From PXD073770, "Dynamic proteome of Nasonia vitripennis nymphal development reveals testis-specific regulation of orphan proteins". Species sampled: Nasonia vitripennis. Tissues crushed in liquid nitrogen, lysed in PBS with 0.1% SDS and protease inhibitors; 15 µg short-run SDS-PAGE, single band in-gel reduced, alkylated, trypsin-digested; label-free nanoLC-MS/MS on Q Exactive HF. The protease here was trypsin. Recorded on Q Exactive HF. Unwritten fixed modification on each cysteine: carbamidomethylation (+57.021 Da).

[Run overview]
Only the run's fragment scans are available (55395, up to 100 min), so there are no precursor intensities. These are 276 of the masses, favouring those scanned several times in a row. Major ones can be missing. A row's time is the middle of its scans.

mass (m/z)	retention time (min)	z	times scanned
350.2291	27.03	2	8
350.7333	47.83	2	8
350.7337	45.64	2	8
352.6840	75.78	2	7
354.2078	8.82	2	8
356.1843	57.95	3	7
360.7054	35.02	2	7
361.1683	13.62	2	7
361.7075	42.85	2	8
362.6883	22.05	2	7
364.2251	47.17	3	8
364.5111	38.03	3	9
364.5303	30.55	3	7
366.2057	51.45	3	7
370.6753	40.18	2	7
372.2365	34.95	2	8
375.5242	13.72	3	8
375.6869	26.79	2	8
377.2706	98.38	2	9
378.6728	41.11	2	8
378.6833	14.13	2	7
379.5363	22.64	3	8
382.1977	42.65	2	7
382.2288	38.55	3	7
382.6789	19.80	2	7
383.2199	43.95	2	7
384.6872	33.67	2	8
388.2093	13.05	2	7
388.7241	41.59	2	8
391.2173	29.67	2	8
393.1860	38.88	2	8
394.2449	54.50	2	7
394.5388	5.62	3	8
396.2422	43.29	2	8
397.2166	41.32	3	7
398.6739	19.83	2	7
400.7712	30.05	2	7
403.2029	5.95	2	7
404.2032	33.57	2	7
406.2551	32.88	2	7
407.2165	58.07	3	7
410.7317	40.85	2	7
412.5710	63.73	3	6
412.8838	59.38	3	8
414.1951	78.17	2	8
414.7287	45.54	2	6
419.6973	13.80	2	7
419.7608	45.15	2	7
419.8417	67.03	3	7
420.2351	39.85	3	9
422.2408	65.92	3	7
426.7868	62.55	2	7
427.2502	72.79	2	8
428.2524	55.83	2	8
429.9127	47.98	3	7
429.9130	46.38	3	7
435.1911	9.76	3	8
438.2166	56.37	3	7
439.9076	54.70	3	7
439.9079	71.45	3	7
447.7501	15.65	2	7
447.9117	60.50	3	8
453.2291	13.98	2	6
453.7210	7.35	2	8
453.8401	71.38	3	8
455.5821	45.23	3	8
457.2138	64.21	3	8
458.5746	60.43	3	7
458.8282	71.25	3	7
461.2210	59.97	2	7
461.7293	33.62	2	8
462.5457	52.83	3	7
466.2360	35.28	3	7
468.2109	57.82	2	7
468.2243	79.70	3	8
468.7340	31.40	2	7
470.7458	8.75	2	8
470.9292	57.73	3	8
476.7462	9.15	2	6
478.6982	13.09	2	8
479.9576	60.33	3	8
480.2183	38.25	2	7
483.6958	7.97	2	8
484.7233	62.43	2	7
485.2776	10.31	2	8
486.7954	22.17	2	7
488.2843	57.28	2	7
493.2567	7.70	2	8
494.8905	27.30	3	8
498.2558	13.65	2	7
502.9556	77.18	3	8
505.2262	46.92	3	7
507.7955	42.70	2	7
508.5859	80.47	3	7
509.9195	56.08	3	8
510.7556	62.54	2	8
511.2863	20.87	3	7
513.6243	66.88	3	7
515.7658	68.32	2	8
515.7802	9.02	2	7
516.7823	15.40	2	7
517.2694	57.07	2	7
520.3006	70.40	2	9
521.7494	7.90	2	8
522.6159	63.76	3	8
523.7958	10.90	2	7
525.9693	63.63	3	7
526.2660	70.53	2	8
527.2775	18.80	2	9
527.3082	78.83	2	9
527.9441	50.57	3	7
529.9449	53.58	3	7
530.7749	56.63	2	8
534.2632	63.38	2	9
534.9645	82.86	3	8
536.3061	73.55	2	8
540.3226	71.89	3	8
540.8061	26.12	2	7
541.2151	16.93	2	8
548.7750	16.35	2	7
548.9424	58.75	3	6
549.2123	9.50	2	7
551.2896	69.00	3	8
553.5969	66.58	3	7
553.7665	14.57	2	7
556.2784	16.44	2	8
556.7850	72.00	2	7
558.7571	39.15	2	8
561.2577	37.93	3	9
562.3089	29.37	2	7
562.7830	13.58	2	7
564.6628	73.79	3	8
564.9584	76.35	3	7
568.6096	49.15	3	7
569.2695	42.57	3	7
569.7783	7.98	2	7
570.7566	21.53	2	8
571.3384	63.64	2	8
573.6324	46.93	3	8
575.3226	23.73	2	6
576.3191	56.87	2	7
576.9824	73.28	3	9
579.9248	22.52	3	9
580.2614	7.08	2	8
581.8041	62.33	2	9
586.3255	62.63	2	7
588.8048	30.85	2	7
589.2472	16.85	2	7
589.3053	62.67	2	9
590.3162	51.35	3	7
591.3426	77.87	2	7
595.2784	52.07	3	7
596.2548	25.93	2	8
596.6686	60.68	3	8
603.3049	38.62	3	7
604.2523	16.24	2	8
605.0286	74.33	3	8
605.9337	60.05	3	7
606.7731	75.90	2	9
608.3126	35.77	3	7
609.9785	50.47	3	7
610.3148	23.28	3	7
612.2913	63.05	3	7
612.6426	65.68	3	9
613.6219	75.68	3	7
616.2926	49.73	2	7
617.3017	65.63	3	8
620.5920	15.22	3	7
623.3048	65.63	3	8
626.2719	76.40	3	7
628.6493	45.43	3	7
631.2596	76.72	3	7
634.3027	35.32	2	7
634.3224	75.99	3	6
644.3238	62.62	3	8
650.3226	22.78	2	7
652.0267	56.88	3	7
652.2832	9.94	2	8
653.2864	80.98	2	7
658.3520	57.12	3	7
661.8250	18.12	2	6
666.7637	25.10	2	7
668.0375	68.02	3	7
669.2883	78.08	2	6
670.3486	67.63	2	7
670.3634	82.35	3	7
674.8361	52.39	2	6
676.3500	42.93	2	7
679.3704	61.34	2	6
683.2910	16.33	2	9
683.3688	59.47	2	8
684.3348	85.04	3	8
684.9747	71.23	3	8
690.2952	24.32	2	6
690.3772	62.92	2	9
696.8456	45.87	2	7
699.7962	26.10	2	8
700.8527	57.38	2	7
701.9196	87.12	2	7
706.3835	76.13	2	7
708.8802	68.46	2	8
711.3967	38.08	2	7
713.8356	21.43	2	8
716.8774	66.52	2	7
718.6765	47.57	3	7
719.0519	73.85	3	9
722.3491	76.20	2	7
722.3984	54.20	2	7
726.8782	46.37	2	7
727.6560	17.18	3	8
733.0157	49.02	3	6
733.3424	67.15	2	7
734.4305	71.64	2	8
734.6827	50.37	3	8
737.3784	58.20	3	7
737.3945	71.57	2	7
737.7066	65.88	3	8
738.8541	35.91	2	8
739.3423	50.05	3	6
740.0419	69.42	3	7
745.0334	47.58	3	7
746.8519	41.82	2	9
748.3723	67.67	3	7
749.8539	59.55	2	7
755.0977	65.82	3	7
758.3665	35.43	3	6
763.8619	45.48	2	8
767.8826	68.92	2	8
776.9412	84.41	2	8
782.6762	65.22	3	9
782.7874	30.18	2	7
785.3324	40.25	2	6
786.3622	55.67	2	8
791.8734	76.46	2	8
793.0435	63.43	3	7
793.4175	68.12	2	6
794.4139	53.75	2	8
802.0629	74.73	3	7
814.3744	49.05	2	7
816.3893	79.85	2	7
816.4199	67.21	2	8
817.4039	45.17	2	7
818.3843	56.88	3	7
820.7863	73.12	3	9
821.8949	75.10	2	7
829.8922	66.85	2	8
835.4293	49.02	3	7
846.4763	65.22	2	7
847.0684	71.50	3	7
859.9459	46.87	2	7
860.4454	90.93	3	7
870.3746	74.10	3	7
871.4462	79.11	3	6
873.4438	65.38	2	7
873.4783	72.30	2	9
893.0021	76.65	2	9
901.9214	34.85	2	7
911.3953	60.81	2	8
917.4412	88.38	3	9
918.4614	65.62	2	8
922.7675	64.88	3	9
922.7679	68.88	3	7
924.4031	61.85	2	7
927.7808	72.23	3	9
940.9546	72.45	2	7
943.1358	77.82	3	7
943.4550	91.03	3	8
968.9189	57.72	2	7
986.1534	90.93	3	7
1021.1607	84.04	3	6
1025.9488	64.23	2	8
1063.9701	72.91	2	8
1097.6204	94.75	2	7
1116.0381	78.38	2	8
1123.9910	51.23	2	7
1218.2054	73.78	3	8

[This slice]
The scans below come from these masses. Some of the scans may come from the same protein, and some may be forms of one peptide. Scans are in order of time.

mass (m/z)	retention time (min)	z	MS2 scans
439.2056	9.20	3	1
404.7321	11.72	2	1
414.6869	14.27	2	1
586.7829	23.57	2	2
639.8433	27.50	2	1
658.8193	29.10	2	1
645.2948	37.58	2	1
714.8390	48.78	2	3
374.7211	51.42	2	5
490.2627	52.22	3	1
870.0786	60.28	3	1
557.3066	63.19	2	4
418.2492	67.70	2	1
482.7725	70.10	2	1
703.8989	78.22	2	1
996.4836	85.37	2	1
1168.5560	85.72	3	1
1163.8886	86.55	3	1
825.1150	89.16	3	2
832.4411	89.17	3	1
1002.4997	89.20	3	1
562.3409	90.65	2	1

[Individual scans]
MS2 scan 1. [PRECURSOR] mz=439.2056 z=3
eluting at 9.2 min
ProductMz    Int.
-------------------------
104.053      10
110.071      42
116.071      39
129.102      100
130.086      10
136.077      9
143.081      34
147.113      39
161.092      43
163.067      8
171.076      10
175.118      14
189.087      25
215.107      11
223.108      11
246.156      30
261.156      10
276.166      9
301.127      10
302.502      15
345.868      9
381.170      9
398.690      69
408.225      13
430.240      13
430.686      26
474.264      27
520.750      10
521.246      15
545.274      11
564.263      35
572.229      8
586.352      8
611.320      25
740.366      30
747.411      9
Interpretation: STSYHEHVEAR
P(correct): 0.99
Peaks accounted for:
110.071 → imm(H)
136.077 → imm(Y)
161.092 → a2+
171.076 → b2-H2O+
175.118 → y1+
189.087 → b2+
246.156 → y2+
474.264 → y4+
520.750 → y8++
564.263 → y9++
611.320 → y5+
740.366 → y6+

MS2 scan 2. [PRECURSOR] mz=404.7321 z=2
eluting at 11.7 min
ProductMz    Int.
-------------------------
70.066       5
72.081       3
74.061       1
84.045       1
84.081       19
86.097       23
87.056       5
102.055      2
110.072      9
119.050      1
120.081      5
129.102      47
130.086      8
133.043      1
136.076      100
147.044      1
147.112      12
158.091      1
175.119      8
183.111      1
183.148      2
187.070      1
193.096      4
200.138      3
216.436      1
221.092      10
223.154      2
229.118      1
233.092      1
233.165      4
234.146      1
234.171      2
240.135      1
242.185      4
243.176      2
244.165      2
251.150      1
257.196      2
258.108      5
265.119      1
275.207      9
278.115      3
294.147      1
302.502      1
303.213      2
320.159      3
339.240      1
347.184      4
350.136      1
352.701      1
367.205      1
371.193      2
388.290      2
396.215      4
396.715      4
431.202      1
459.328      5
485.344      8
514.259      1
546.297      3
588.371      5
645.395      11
Interpretation: YGEALKK
P(correct): 0.99
Peaks accounted for:
84.045 → imm(E-H2O)
84.081 → imm(K-NH3)
86.097 → imm(L/I)
102.055 → imm(E)
129.102 → y1-H2O+
130.086 → y1-NH3+
136.076 → imm(Y)
147.112 → y1+
187.070 → internal-GE
193.096 → a2+
221.092 → b2+
242.185 → internal-LK
257.196 → y2-H2O+
258.108 → internal-GEA
275.207 → y2+
350.136 → b3+
371.193 → internal-GEAL
388.290 → y3+
396.215 → p-NH3++
459.328 → y4+
588.371 → y5+
645.395 → y6+

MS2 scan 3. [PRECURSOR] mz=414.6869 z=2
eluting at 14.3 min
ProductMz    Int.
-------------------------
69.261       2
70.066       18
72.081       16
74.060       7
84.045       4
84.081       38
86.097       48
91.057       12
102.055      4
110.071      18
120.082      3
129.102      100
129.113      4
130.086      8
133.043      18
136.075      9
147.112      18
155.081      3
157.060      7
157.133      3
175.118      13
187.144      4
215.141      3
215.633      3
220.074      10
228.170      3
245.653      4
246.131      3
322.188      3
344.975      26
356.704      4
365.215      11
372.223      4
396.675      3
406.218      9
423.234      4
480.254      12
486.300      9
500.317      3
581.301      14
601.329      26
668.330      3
Interpretation: CSTGTFR
P(correct): 0.99
Peaks accounted for:
74.060 → imm(T)
120.082 → imm(F)
129.113 → imm(R)
133.043 → a1+
175.118 → y1+
220.074 → a2+
322.188 → y2+
423.234 → y3+
480.254 → y4+
581.301 → y5+
668.330 → y6+

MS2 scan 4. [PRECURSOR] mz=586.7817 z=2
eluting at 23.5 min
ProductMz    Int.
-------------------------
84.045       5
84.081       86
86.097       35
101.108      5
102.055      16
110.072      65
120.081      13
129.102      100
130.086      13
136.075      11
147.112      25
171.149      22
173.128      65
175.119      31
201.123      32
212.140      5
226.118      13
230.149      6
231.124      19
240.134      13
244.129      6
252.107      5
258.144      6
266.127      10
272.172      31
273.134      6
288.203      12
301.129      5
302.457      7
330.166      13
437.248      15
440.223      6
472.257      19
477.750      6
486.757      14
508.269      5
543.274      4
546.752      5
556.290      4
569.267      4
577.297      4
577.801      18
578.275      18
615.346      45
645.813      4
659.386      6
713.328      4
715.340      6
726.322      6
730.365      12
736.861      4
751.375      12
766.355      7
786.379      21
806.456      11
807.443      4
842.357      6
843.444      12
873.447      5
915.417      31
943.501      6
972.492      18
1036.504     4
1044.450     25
Interpretation: KEEAYDYVR
P(correct): 0.99
Peaks accounted for:
84.045 → imm(E-H2O)
84.081 → imm(K-NH3)
101.108 → a1+
102.055 → imm(E)
136.075 → imm(Y)
175.119 → y1+
230.149 → a2+
240.134 → b2-H2O+
258.144 → b2+
437.248 → y3+
578.275 → p-NH3++
715.340 → y5+
786.379 → y6+
915.417 → y7+
1044.450 → y8+

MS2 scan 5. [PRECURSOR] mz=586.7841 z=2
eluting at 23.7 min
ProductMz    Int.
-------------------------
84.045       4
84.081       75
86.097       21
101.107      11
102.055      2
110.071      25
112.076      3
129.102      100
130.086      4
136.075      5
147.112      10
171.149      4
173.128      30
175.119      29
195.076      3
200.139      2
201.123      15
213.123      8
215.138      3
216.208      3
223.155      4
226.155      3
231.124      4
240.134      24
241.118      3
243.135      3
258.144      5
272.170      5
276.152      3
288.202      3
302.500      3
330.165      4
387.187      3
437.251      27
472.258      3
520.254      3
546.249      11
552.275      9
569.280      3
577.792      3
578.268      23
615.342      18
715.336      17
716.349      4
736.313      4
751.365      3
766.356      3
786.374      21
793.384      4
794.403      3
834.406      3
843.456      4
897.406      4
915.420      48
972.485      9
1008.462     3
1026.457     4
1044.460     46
Same precursor as scan 4 and at about the same time. Shared peaks include scan 4's b2+, y1+, y3+, y5+, y6+, y7+ and y8+.
Interpretation: KEEAYDYVR
P(correct): 0.99
Peaks accounted for:
84.045 → imm(E-H2O)
84.081 → imm(K-NH3)
101.107 → a1+
102.055 → imm(E)
136.075 → imm(Y)
175.119 → y1+
240.134 → b2-H2O+
241.118 → b2-NH3+
258.144 → b2+
387.187 → b3+
437.251 → y3+
552.275 → y4+
578.268 → p-NH3++
715.336 → y5+
736.313 → b6+
786.374 → y6+
897.406 → y7-H2O+
915.420 → y7+
1026.457 → y8-H2O+
1044.460 → y8+

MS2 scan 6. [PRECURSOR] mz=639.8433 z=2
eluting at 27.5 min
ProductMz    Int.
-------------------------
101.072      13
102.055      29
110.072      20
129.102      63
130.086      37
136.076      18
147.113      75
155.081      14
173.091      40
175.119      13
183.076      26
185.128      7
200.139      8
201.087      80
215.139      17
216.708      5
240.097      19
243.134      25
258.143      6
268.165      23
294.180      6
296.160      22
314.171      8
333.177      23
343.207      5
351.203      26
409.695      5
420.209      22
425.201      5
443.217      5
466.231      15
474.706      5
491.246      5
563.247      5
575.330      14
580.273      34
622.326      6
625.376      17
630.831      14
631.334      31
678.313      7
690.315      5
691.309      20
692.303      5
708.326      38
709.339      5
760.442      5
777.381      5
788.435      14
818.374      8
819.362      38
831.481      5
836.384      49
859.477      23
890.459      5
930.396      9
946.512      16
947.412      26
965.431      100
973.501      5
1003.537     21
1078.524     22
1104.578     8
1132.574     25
Interpretation: RLQLNYASGEK
P(correct): 0.99
Peaks accounted for:
101.072 → imm(Q)
102.055 → imm(E)
129.102 → y1-H2O+
130.086 → y1-NH3+
136.076 → imm(Y)
147.113 → y1+
258.143 → y2-H2O+
333.177 → y3+
420.209 → y4+
491.246 → y5+
625.376 → b5+
631.334 → p-NH3++
760.442 → a6+
788.435 → b6+
831.481 → a7+
859.477 → b7+
946.512 → b8+
1003.537 → b9+
1104.578 → y10-H2O+
1132.574 → b10+
Likely co-fragmented peptide: EAIEQQNDGFK/2 at m/z 639.80, with b2+ 201.087, y2+ 294.180, b3+ 314.171, y3+ 351.203, b4+ 443.217, y4+ 466.231, y5+ 580.273, y6+ 708.326, y7+ 836.384, y8+ 965.431

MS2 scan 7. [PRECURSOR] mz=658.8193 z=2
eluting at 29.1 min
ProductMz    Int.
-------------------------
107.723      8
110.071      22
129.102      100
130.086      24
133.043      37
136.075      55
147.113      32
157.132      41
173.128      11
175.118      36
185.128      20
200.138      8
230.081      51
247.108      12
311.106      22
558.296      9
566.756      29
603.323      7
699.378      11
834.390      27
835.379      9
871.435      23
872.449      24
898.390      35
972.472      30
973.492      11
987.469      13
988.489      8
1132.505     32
Interpretation: ALCTGDKGFGYK
P(correct): 0.90
Peaks accounted for:
129.102 → y1-H2O+
130.086 → y1-NH3+
133.043 → imm(C(cam))
136.075 → imm(Y)
147.113 → y1+
157.132 → a2+
185.128 → b2+
566.756 → y10++
699.378 → y6+
871.435 → y8+
972.472 → y9+
1132.505 → y10+

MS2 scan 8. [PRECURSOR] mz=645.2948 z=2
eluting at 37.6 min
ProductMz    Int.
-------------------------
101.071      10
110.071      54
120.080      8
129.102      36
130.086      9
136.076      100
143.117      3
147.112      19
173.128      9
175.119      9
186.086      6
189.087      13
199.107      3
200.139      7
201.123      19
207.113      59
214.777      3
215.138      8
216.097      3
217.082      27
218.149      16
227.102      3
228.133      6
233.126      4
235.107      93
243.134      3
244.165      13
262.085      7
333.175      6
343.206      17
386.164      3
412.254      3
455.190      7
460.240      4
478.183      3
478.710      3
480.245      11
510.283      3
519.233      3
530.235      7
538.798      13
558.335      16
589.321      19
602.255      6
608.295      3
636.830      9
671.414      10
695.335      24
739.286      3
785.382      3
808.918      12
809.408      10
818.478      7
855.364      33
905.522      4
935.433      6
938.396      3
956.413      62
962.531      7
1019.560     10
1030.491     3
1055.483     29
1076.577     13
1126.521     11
Interpretation: YAVTCSQFDAK
P(correct): 0.99
Peaks accounted for:
101.071 → imm(Q)
120.080 → imm(F)
129.102 → y1-H2O+
130.086 → y1-NH3+
136.076 → imm(Y)
147.112 → y1+
200.139 → y2-H2O+
201.123 → y2-NH3+
207.113 → a2+
216.097 → internal-SQ
218.149 → y2+
235.107 → b2+
262.085 → internal-TC
333.175 → y3+
478.710 → y8++
480.245 → y4+
519.233 → y9-H2O++
695.335 → y6+
855.364 → y7+
938.396 → y8-H2O+
956.413 → y8+
1055.483 → y9+
1126.521 → y10+

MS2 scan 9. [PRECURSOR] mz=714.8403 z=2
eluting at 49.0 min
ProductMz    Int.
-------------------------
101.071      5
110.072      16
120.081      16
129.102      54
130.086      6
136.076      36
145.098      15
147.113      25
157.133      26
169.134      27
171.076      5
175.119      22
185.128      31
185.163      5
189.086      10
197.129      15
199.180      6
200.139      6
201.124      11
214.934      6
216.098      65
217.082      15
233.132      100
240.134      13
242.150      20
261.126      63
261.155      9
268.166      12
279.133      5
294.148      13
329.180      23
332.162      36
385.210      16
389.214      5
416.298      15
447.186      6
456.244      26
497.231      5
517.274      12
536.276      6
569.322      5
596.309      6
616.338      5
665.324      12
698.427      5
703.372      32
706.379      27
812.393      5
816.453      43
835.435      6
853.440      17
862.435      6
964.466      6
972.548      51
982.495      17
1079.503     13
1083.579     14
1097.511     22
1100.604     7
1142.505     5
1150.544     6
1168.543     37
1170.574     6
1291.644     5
Interpretation: unassigned

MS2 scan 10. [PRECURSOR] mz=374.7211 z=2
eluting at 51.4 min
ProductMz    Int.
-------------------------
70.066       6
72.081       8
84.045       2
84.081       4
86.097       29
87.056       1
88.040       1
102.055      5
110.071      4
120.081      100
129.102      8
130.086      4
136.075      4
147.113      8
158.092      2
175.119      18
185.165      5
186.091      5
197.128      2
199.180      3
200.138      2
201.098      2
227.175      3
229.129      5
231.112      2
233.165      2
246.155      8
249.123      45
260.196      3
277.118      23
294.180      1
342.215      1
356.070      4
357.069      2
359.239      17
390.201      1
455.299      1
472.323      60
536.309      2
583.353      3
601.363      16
Interpretation: unidentified

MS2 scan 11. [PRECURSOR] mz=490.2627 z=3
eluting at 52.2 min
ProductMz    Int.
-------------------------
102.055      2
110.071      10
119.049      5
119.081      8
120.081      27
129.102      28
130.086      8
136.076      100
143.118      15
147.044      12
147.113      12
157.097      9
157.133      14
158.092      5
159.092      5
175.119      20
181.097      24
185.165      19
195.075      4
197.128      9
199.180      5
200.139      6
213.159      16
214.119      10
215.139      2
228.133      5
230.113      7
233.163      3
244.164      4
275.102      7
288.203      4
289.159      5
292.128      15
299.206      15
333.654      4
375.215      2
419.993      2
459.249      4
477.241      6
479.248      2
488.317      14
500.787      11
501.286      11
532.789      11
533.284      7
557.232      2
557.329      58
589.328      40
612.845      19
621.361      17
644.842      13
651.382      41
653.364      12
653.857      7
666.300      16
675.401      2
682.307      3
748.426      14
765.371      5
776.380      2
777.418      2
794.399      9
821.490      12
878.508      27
Interpretation: YQLFM(ox)LRPTQR
P(correct): 0.99
Peaks accounted for:
120.081 → imm(F)
136.076 → imm(Y)
158.092 → y1-NH3+
175.119 → y1+
275.102 → b2-NH3+
292.128 → b2+
459.249 → y7++
500.787 → y8-CH4SO++
501.286 → y4+
532.789 → y8++
533.284 → b8++
557.329 → y9-CH4SO++
589.328 → y9++
621.361 → y10-CH4SO++
644.842 → y10-NH3++
653.364 → y10++
794.399 → b6-H2O+
Likely co-fragmented peptide: VGGIYTVIR/2 at m/z 489.29, with b2+ 157.097, b3+ 214.119, y2+ 288.203, y4+ 488.317, y5+ 651.382, y7+ 821.490, y8+ 878.508

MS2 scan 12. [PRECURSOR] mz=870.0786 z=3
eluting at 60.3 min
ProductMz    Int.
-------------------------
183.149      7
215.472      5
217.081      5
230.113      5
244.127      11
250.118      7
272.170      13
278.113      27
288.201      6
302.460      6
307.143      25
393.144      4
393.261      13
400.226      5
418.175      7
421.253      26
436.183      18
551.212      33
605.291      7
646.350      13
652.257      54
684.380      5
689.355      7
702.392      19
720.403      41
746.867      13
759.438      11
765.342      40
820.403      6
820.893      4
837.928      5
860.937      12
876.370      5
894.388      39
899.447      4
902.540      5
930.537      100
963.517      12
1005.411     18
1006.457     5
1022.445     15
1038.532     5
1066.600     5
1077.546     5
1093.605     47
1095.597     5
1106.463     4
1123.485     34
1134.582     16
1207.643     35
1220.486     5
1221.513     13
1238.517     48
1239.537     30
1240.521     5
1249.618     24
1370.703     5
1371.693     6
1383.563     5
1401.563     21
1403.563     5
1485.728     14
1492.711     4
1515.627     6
Interpretation: AVLHPTTPLYNYDTQELTDECK
P(correct): 0.99
Peaks accounted for:
217.081 → internal-DT
230.113 → internal-TQ
250.118 → internal-YN-CO
278.113 → internal-YN
307.143 → y2+
393.261 → a4+
400.226 → b8-H2O++
418.175 → y3-H2O+
421.253 → b4+
436.183 → y3+
551.212 → y4+
652.257 → y5+
702.392 → b7-H2O+
720.403 → b7+
765.342 → y6+
876.370 → y7-H2O+
894.388 → y7+
902.540 → a9+
930.537 → b9+
1005.411 → y8-NH3+
1022.445 → y8+
1093.605 → b10+
1106.463 → y9-NH3+
1123.485 → y9+
1207.643 → b11+
1238.517 → y10+
1370.703 → b12+
1383.563 → y11-H2O+
1401.563 → y11+
1485.728 → b13+
1515.627 → y12+

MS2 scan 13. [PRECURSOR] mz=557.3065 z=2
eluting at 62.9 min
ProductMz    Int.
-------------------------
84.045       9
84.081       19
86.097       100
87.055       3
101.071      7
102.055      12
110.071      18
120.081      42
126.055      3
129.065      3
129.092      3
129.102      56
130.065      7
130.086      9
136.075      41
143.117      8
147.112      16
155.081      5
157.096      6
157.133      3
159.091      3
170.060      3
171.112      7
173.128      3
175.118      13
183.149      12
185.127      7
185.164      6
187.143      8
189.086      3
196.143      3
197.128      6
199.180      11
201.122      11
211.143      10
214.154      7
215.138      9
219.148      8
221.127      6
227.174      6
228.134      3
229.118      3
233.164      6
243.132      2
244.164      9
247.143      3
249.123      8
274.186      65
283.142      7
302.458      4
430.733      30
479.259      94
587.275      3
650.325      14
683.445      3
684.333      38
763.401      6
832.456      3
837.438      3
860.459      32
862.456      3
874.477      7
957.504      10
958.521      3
Interpretation: GVPPLFNDVR
P(correct): 0.99
Peaks accounted for:
86.097 → imm(L/I)
87.055 → imm(N)
120.081 → imm(F)
129.102 → a2+
157.096 → b2+
175.118 → y1+
183.149 → internal-PL-CO
197.128 → internal-VP
211.143 → internal-PL
274.186 → y2+
430.733 → y7++
479.259 → y8++
650.325 → y5+
684.333 → internal-PPLFND
763.401 → y6+
860.459 → y7+
957.504 → y8+

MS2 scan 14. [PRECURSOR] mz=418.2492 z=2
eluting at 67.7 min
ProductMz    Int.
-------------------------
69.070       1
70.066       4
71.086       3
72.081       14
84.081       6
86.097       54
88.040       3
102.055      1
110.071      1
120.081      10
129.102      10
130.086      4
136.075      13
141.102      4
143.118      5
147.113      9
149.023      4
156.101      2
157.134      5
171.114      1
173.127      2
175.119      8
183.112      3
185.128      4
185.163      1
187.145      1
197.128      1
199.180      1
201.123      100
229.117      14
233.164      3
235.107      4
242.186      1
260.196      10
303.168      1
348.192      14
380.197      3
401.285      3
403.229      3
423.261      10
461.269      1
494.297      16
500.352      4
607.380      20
Interpretation: DIIAYLK
P(correct): 0.50
Also possible: DLIAYLK 0.50
Peaks accounted for (top candidate):
84.081 → imm(K-NH3)
86.097 → imm(L/I)
88.040 → a1+
129.102 → y1-H2O+
130.086 → y1-NH3+
136.075 → imm(Y)
147.113 → y1+
157.134 → internal-IA-CO
185.128 → internal-IA
201.123 → a2+
229.117 → b2+
235.107 → internal-AY
242.186 → y2-H2O+
260.196 → y2+
348.192 → internal-IAY
423.261 → y3+
494.297 → y4+
607.380 → y5+

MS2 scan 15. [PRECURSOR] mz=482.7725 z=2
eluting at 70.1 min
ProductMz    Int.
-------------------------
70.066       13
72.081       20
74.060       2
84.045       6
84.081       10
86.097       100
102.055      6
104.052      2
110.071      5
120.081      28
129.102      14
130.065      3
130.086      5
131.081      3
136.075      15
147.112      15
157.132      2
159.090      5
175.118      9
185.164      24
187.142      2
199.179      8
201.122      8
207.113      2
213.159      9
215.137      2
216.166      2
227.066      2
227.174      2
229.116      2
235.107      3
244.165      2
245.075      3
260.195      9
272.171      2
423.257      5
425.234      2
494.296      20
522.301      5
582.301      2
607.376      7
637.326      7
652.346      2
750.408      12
Interpretation: EDLIAYLK
P(correct): 0.99
Peaks accounted for:
84.045 → imm(E-H2O)
84.081 → imm(K-NH3)
86.097 → imm(L/I)
102.055 → a1+
129.102 → y1-H2O+
130.086 → y1-NH3+
136.075 → imm(Y)
147.112 → y1+
199.179 → internal-LI-CO
201.122 → internal-DL-CO
207.113 → internal-AY-CO
227.066 → b2-H2O+
227.174 → internal-LI
229.116 → internal-DL
235.107 → internal-AY
245.075 → b2+
260.195 → y2+
423.257 → y3+
494.296 → y4+
607.376 → y5+

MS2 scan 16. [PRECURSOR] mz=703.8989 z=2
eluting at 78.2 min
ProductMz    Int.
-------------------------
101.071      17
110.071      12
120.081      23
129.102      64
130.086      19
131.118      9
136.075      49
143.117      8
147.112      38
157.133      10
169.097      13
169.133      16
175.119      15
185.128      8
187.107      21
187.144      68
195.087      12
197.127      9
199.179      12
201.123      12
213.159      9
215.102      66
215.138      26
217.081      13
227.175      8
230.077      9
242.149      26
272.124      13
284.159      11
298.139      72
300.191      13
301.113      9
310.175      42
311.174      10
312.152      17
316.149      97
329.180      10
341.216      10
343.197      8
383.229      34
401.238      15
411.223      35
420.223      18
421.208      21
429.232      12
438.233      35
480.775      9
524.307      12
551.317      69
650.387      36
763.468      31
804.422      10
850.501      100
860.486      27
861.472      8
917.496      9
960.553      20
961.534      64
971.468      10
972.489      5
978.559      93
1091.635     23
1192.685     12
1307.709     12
Interpretation: VDTIQSLVLQYK
P(correct): 0.99
Peaks accounted for:
101.071 → imm(Q)
129.102 → y1-H2O+
130.086 → y1-NH3+
136.075 → imm(Y)
147.112 → y1+
187.107 → a2+
187.144 → internal-TI-CO
197.127 → internal-TI-H2O
201.123 → internal-SL
213.159 → internal-LV
215.102 → b2+
215.138 → internal-TI
217.081 → internal-DT
242.149 → internal-IQ
298.139 → b3-H2O+
300.191 → internal-SLV
310.175 → y2+
316.149 → b3+
329.180 → internal-IQS
341.216 → internal-VLQ
343.197 → internal-TIQ
401.238 → a4+
411.223 → b4-H2O+
420.223 → y3-H2O+
421.208 → y3-NH3+
429.232 → b4+
438.233 → y3+
480.775 → y8-H2O++
551.317 → y4+
650.387 → y5+
763.468 → y6+
850.501 → y7+
960.553 → y8-H2O+
961.534 → y8-NH3+
978.559 → y8+
1091.635 → y9+
1192.685 → y10+
1307.709 → y11+

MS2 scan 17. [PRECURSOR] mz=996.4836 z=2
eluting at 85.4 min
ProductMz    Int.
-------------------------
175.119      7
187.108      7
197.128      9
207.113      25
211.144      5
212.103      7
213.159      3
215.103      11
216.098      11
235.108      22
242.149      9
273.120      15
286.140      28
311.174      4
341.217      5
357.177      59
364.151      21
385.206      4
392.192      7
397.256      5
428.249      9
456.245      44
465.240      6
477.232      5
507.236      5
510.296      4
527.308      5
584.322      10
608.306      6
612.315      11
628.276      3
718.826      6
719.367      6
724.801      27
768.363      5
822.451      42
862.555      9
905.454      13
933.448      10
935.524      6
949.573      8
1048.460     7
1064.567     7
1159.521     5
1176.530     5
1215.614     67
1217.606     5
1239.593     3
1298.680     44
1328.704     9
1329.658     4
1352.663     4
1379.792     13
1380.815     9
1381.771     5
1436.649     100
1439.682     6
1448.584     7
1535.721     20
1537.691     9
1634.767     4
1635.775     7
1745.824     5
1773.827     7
Interpretation: DVAAVVPYQDSFDVFYR via the M+1 peak
P(correct): 0.99
Peaks accounted for:
175.119 → y1+
187.108 → a2+
215.103 → b2+
242.149 → internal-VAA
286.140 → b3+
341.217 → internal-VAAV
357.177 → b4+
428.249 → a5+
456.245 → b5+
584.322 → y4+
718.826 → y11++
768.363 → y12++
933.448 → y7+
1048.460 → y8+
1176.530 → y9+
1436.649 → y11+
1535.721 → y12+
1634.767 → y13+
1635.775 → b15-H2O+

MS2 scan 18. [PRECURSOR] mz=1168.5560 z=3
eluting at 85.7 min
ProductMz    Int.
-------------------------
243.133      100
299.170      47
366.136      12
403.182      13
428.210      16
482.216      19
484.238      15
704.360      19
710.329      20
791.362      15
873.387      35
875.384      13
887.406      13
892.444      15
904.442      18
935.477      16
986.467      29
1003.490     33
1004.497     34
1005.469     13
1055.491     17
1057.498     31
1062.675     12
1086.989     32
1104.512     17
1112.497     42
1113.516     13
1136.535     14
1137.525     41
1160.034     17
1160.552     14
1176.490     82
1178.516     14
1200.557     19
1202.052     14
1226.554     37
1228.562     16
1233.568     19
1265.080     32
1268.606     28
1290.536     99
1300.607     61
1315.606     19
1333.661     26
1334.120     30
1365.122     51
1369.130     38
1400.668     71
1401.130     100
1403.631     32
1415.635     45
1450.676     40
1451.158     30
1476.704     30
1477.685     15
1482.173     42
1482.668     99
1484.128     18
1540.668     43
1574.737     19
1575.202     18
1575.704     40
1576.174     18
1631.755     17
Interpretation: LELGQYAEAEQVYQDLLHINPENTSYYM(ox)R
P(correct): 0.99
Peaks accounted for:
243.133 → b2+
299.170 → internal-LGQ
428.210 → internal-ELGQ
704.360 → b6+
887.406 → b8-NH3+
904.442 → b8+
1005.469 → y16++
1086.989 → y17++
1104.512 → b10+
1112.497 → y9-CH4SO+
1136.535 → y18++
1176.490 → y9+
1200.557 → y19++
1265.080 → y20++
1268.606 → b22-H2O++
1290.536 → y10+
1300.607 → y21++
1365.122 → y22++
1400.668 → y23++
1403.631 → y11+
1476.704 → b13-H2O+
1477.685 → b13-NH3+
1482.173 → y24++
1482.668 → y24++ iso1
1540.668 → y12+
1574.737 → y26++

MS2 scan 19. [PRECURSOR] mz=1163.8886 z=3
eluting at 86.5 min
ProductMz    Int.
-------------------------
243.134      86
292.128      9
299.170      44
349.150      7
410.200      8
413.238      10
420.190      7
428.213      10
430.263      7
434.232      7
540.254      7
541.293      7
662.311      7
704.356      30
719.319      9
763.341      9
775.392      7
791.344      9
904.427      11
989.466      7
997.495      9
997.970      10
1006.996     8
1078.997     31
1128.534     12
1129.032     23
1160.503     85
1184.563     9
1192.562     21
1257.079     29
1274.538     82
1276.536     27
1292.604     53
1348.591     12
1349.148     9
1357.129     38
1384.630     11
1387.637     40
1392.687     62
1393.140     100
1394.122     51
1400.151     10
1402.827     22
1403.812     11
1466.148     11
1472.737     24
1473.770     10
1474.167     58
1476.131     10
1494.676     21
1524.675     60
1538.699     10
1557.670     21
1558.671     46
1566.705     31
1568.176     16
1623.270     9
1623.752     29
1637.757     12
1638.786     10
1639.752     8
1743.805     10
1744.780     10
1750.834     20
Interpretation: LELGQYAEAEQVYQDLLHINPENTSYYMR via the M+2 peak
P(correct): 0.99
Peaks accounted for:
243.134 → b2+
292.128 → internal-QY
299.170 → internal-LGQ
349.150 → internal-GQY
413.238 → b4+
428.213 → internal-ELGQ
541.293 → b5+
704.356 → b6+
719.319 → y5+
775.392 → b7+
904.427 → b8+
1078.997 → y17++
1128.534 → y18++
1129.032 → y18++ iso1
1160.503 → y9+
1192.562 → y19++
1257.079 → y20++
1274.538 → y10+
1292.604 → y21++
1348.591 → y22-NH3++
1357.129 → y22++
1387.637 → y11+
1474.167 → y24++
1494.676 → b13+
1524.675 → y12+
1566.705 → y26++
1623.270 → y27++
1637.757 → y13+
1750.834 → y14+

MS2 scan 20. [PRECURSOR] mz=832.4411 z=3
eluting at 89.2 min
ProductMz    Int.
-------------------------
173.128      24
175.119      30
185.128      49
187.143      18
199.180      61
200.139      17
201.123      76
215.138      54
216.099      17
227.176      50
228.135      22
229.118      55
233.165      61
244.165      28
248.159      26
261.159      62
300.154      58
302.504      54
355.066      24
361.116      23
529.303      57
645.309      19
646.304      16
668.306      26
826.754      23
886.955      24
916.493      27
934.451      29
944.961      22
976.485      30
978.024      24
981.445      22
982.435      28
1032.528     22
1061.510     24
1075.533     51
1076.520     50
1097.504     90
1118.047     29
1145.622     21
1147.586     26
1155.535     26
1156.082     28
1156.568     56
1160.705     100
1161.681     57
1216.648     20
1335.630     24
Interpretation: ALDEIDAAIYHTPTLIELFVTK and a sodium ion in place of a proton (+21.982 Da), position not fixed by the fragments
P(correct): 0.40
Peaks accounted for:
185.128 → b2+
248.159 → y2+
300.154 → b3+
668.306 → b12++
826.754 → p-NH3+++
934.451 → b9+
944.961 → b17++
1097.504 → b10+
1147.586 → y20-NH3++
1156.082 → y20++
1160.705 → y10+
1335.630 → b12+

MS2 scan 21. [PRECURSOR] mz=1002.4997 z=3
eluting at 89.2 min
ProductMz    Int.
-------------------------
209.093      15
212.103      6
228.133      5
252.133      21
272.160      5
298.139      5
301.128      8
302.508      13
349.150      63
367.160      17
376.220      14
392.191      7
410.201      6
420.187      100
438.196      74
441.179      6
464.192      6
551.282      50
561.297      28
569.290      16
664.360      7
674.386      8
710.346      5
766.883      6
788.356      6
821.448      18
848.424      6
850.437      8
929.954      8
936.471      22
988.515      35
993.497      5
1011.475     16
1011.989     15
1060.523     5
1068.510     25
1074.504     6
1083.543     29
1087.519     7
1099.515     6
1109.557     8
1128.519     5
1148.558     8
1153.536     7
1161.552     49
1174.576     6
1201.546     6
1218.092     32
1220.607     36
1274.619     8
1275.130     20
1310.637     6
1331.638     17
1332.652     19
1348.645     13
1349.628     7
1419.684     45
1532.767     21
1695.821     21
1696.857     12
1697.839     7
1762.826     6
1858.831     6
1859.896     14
Interpretation: EPASALLWNYYYLAQHFDFLGQTQK via the M+2 peak
P(correct): 0.99
Peaks accounted for:
209.093 → b2-H2O+
272.160 → internal-SAL
298.139 → b3+
301.128 → internal-WN
367.160 → b4-H2O+
376.220 → y3+
438.196 → b5-H2O+
464.192 → internal-WNY
551.282 → b6-H2O+
561.297 → y5+
569.290 → b6+
664.360 → b7-H2O+
674.386 → y6+
710.346 → y12++
766.883 → y13++
821.448 → y7+
848.424 → y14++
850.437 → b8-H2O+
929.954 → y15++
936.471 → y8+
1011.475 → y16++
1068.510 → y17++
1083.543 → y9+
1128.519 → b10-NH3+
1161.552 → y18++
1218.092 → y19++
1220.607 → y10+
1274.619 → y20++
1275.130 → y20++ iso1
1331.638 → y11-NH3+
1332.652 → y11-NH3+ iso1
1348.645 → y11+
1419.684 → y12+
1532.767 → y13+
1695.821 → y14+

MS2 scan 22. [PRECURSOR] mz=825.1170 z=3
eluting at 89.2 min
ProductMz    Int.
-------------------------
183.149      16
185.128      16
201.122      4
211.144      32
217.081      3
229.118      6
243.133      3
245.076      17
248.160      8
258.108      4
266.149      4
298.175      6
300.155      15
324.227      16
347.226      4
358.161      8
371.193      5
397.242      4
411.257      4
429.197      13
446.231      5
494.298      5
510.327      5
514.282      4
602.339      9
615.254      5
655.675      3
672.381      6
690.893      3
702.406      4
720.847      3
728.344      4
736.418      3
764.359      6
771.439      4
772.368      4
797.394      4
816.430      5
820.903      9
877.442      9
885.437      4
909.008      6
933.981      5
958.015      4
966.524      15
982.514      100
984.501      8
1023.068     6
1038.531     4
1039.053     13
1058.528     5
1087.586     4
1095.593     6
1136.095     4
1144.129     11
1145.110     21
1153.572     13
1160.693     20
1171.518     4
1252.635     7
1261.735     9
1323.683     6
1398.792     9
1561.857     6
Interpretation: ALDEIDAAIYHTPTLIELFVTK
P(correct): 0.90
Peaks accounted for:
185.128 → b2+
248.160 → y2+
258.108 → internal-DAA
300.155 → b3+
347.226 → y3+
358.161 → internal-LDE
371.193 → internal-IDAA
429.197 → b4+
494.298 → y4+
690.893 → y12-H2O++
728.344 → b7+
736.418 → y6+
909.008 → y16++
933.981 → b17++
958.015 → y17-NH3++
966.524 → y17++
1023.068 → y18++
1087.586 → y19++
1136.095 → y20-H2O++
1145.110 → y20++
1160.693 → y10+
1261.735 → y11+
1398.792 → y12+
1561.857 → y13+

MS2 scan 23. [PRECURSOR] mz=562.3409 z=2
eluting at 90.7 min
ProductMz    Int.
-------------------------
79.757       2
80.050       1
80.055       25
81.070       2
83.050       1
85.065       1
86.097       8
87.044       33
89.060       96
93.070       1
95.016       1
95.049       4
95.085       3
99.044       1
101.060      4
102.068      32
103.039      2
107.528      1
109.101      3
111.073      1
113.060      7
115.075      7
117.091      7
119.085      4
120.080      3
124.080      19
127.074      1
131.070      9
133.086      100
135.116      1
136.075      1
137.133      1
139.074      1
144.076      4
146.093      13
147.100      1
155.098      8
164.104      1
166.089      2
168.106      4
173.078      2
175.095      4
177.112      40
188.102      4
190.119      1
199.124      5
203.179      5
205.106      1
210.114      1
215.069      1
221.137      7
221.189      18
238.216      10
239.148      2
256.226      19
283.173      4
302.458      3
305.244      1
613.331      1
Interpretation: not identified

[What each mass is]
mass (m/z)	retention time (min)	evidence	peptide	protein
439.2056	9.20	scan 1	STSYHEHVEAR	Plexin domain-containing protein 2 (A0A7M7J190)
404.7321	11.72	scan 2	YGEALKK	N-alpha-acetyltransferase 15, NatA auxiliary subunit (A0A7M7Q6R8)
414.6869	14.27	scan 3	CSTGTFR	Plexin domain-containing protein 2 (A0A7M7J190)
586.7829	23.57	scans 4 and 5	KEEAYDYVR	N-alpha-acetyltransferase 15, NatA auxiliary subunit (A0A7M7Q6R8)
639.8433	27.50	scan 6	RLQLNYASGEK	N-alpha-acetyltransferase 15, NatA auxiliary subunit (A0A7M7Q6R8)
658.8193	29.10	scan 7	ALCTGDKGFGYK	Peptidyl-prolyl cis-trans isomerase (A0A7M7G6B9)
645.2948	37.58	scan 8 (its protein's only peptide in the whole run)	YAVTCSQFDAK	Uncharacterized protein (A0A7M7QMN3) (rests on one peptide)
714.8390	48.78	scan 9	no label	-
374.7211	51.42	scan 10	no label	-
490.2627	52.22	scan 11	YQLFM(ox)LRPTQR	N-alpha-acetyltransferase 15, NatA auxiliary subunit (A0A7M7Q6R8)
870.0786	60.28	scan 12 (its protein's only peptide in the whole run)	AVLHPTTPLYNYDTQELTDECK	Mitochondrial Rho GTPase (A0A7M7Q2X4) (rests on one peptide)
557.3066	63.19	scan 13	GVPPLFNDVR	N-alpha-acetyltransferase 15, NatA auxiliary subunit (A0A7M7Q6R8)
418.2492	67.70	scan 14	DIIAYLK (I or L uncertain)	CYCS of Bos taurus, a contaminant
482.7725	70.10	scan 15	EDLIAYLK	CYCS of Bos taurus, a contaminant
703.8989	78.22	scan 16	VDTIQSLVLQYK	N-alpha-acetyltransferase 15, NatA auxiliary subunit (A0A7M7Q6R8)
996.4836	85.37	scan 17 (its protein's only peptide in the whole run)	DVAAVVPYQDSFDVFYR via the M+1 peak	Uncharacterized protein (A0A7M7QMN3) (rests on one peptide)
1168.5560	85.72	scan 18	LELGQYAEAEQVYQDLLHINPENTSYYM(ox)R	N-alpha-acetyltransferase 15, NatA auxiliary subunit (A0A7M7Q6R8)
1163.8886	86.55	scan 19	LELGQYAEAEQVYQDLLHINPENTSYYMR via the M+2 peak	N-alpha-acetyltransferase 15, NatA auxiliary subunit (A0A7M7Q6R8)
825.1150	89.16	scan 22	ALDEIDAAIYHTPTLIELFVTK	N-alpha-acetyltransferase 15, NatA auxiliary subunit (A0A7M7Q6R8)
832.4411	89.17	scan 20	ALDEIDAAIYHTPTLIELFVTK with a sodium ion in place of a proton (+21.982 Da); the site is not settled (only a guess)	N-alpha-acetyltransferase 15, NatA auxiliary subunit (A0A7M7Q6R8), if the peptide is right
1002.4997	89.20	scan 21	EPASALLWNYYYLAQHFDFLGQTQK via the M+2 peak	N-alpha-acetyltransferase 15, NatA auxiliary subunit (A0A7M7Q6R8)
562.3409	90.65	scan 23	no label	-

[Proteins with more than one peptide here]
- Scans 1 and 3: 2 peptides of Plexin domain-containing protein 2 (A0A7M7J190). These scans cover residues 509-515 and 540-550 of its 649 residues.
- Scans 2, 4, 5, 6, 11, 13, 16, 18, 19, 21 and 22: 9 peptides of N-alpha-acetyltransferase 15, NatA auxiliary subunit (A0A7M7Q6R8). These scans cover residues 63-71, 139-149, 233-261, 293-303, 319-328, 337-348, 367-413 and 500-506 of its 867 residues. Scan 20 may belong here too.
- Scans 8 and 17: 2 peptides of Uncharacterized protein (A0A7M7QMN3). These scans cover residues 153-169 and 290-300 of its 424 residues.
- Scans 14 and 15: 2 peptides of Cytochrome c (CYCS, P62894, Bos taurus), a common contaminant. These scans cover residues 93-100 of its 105 residues.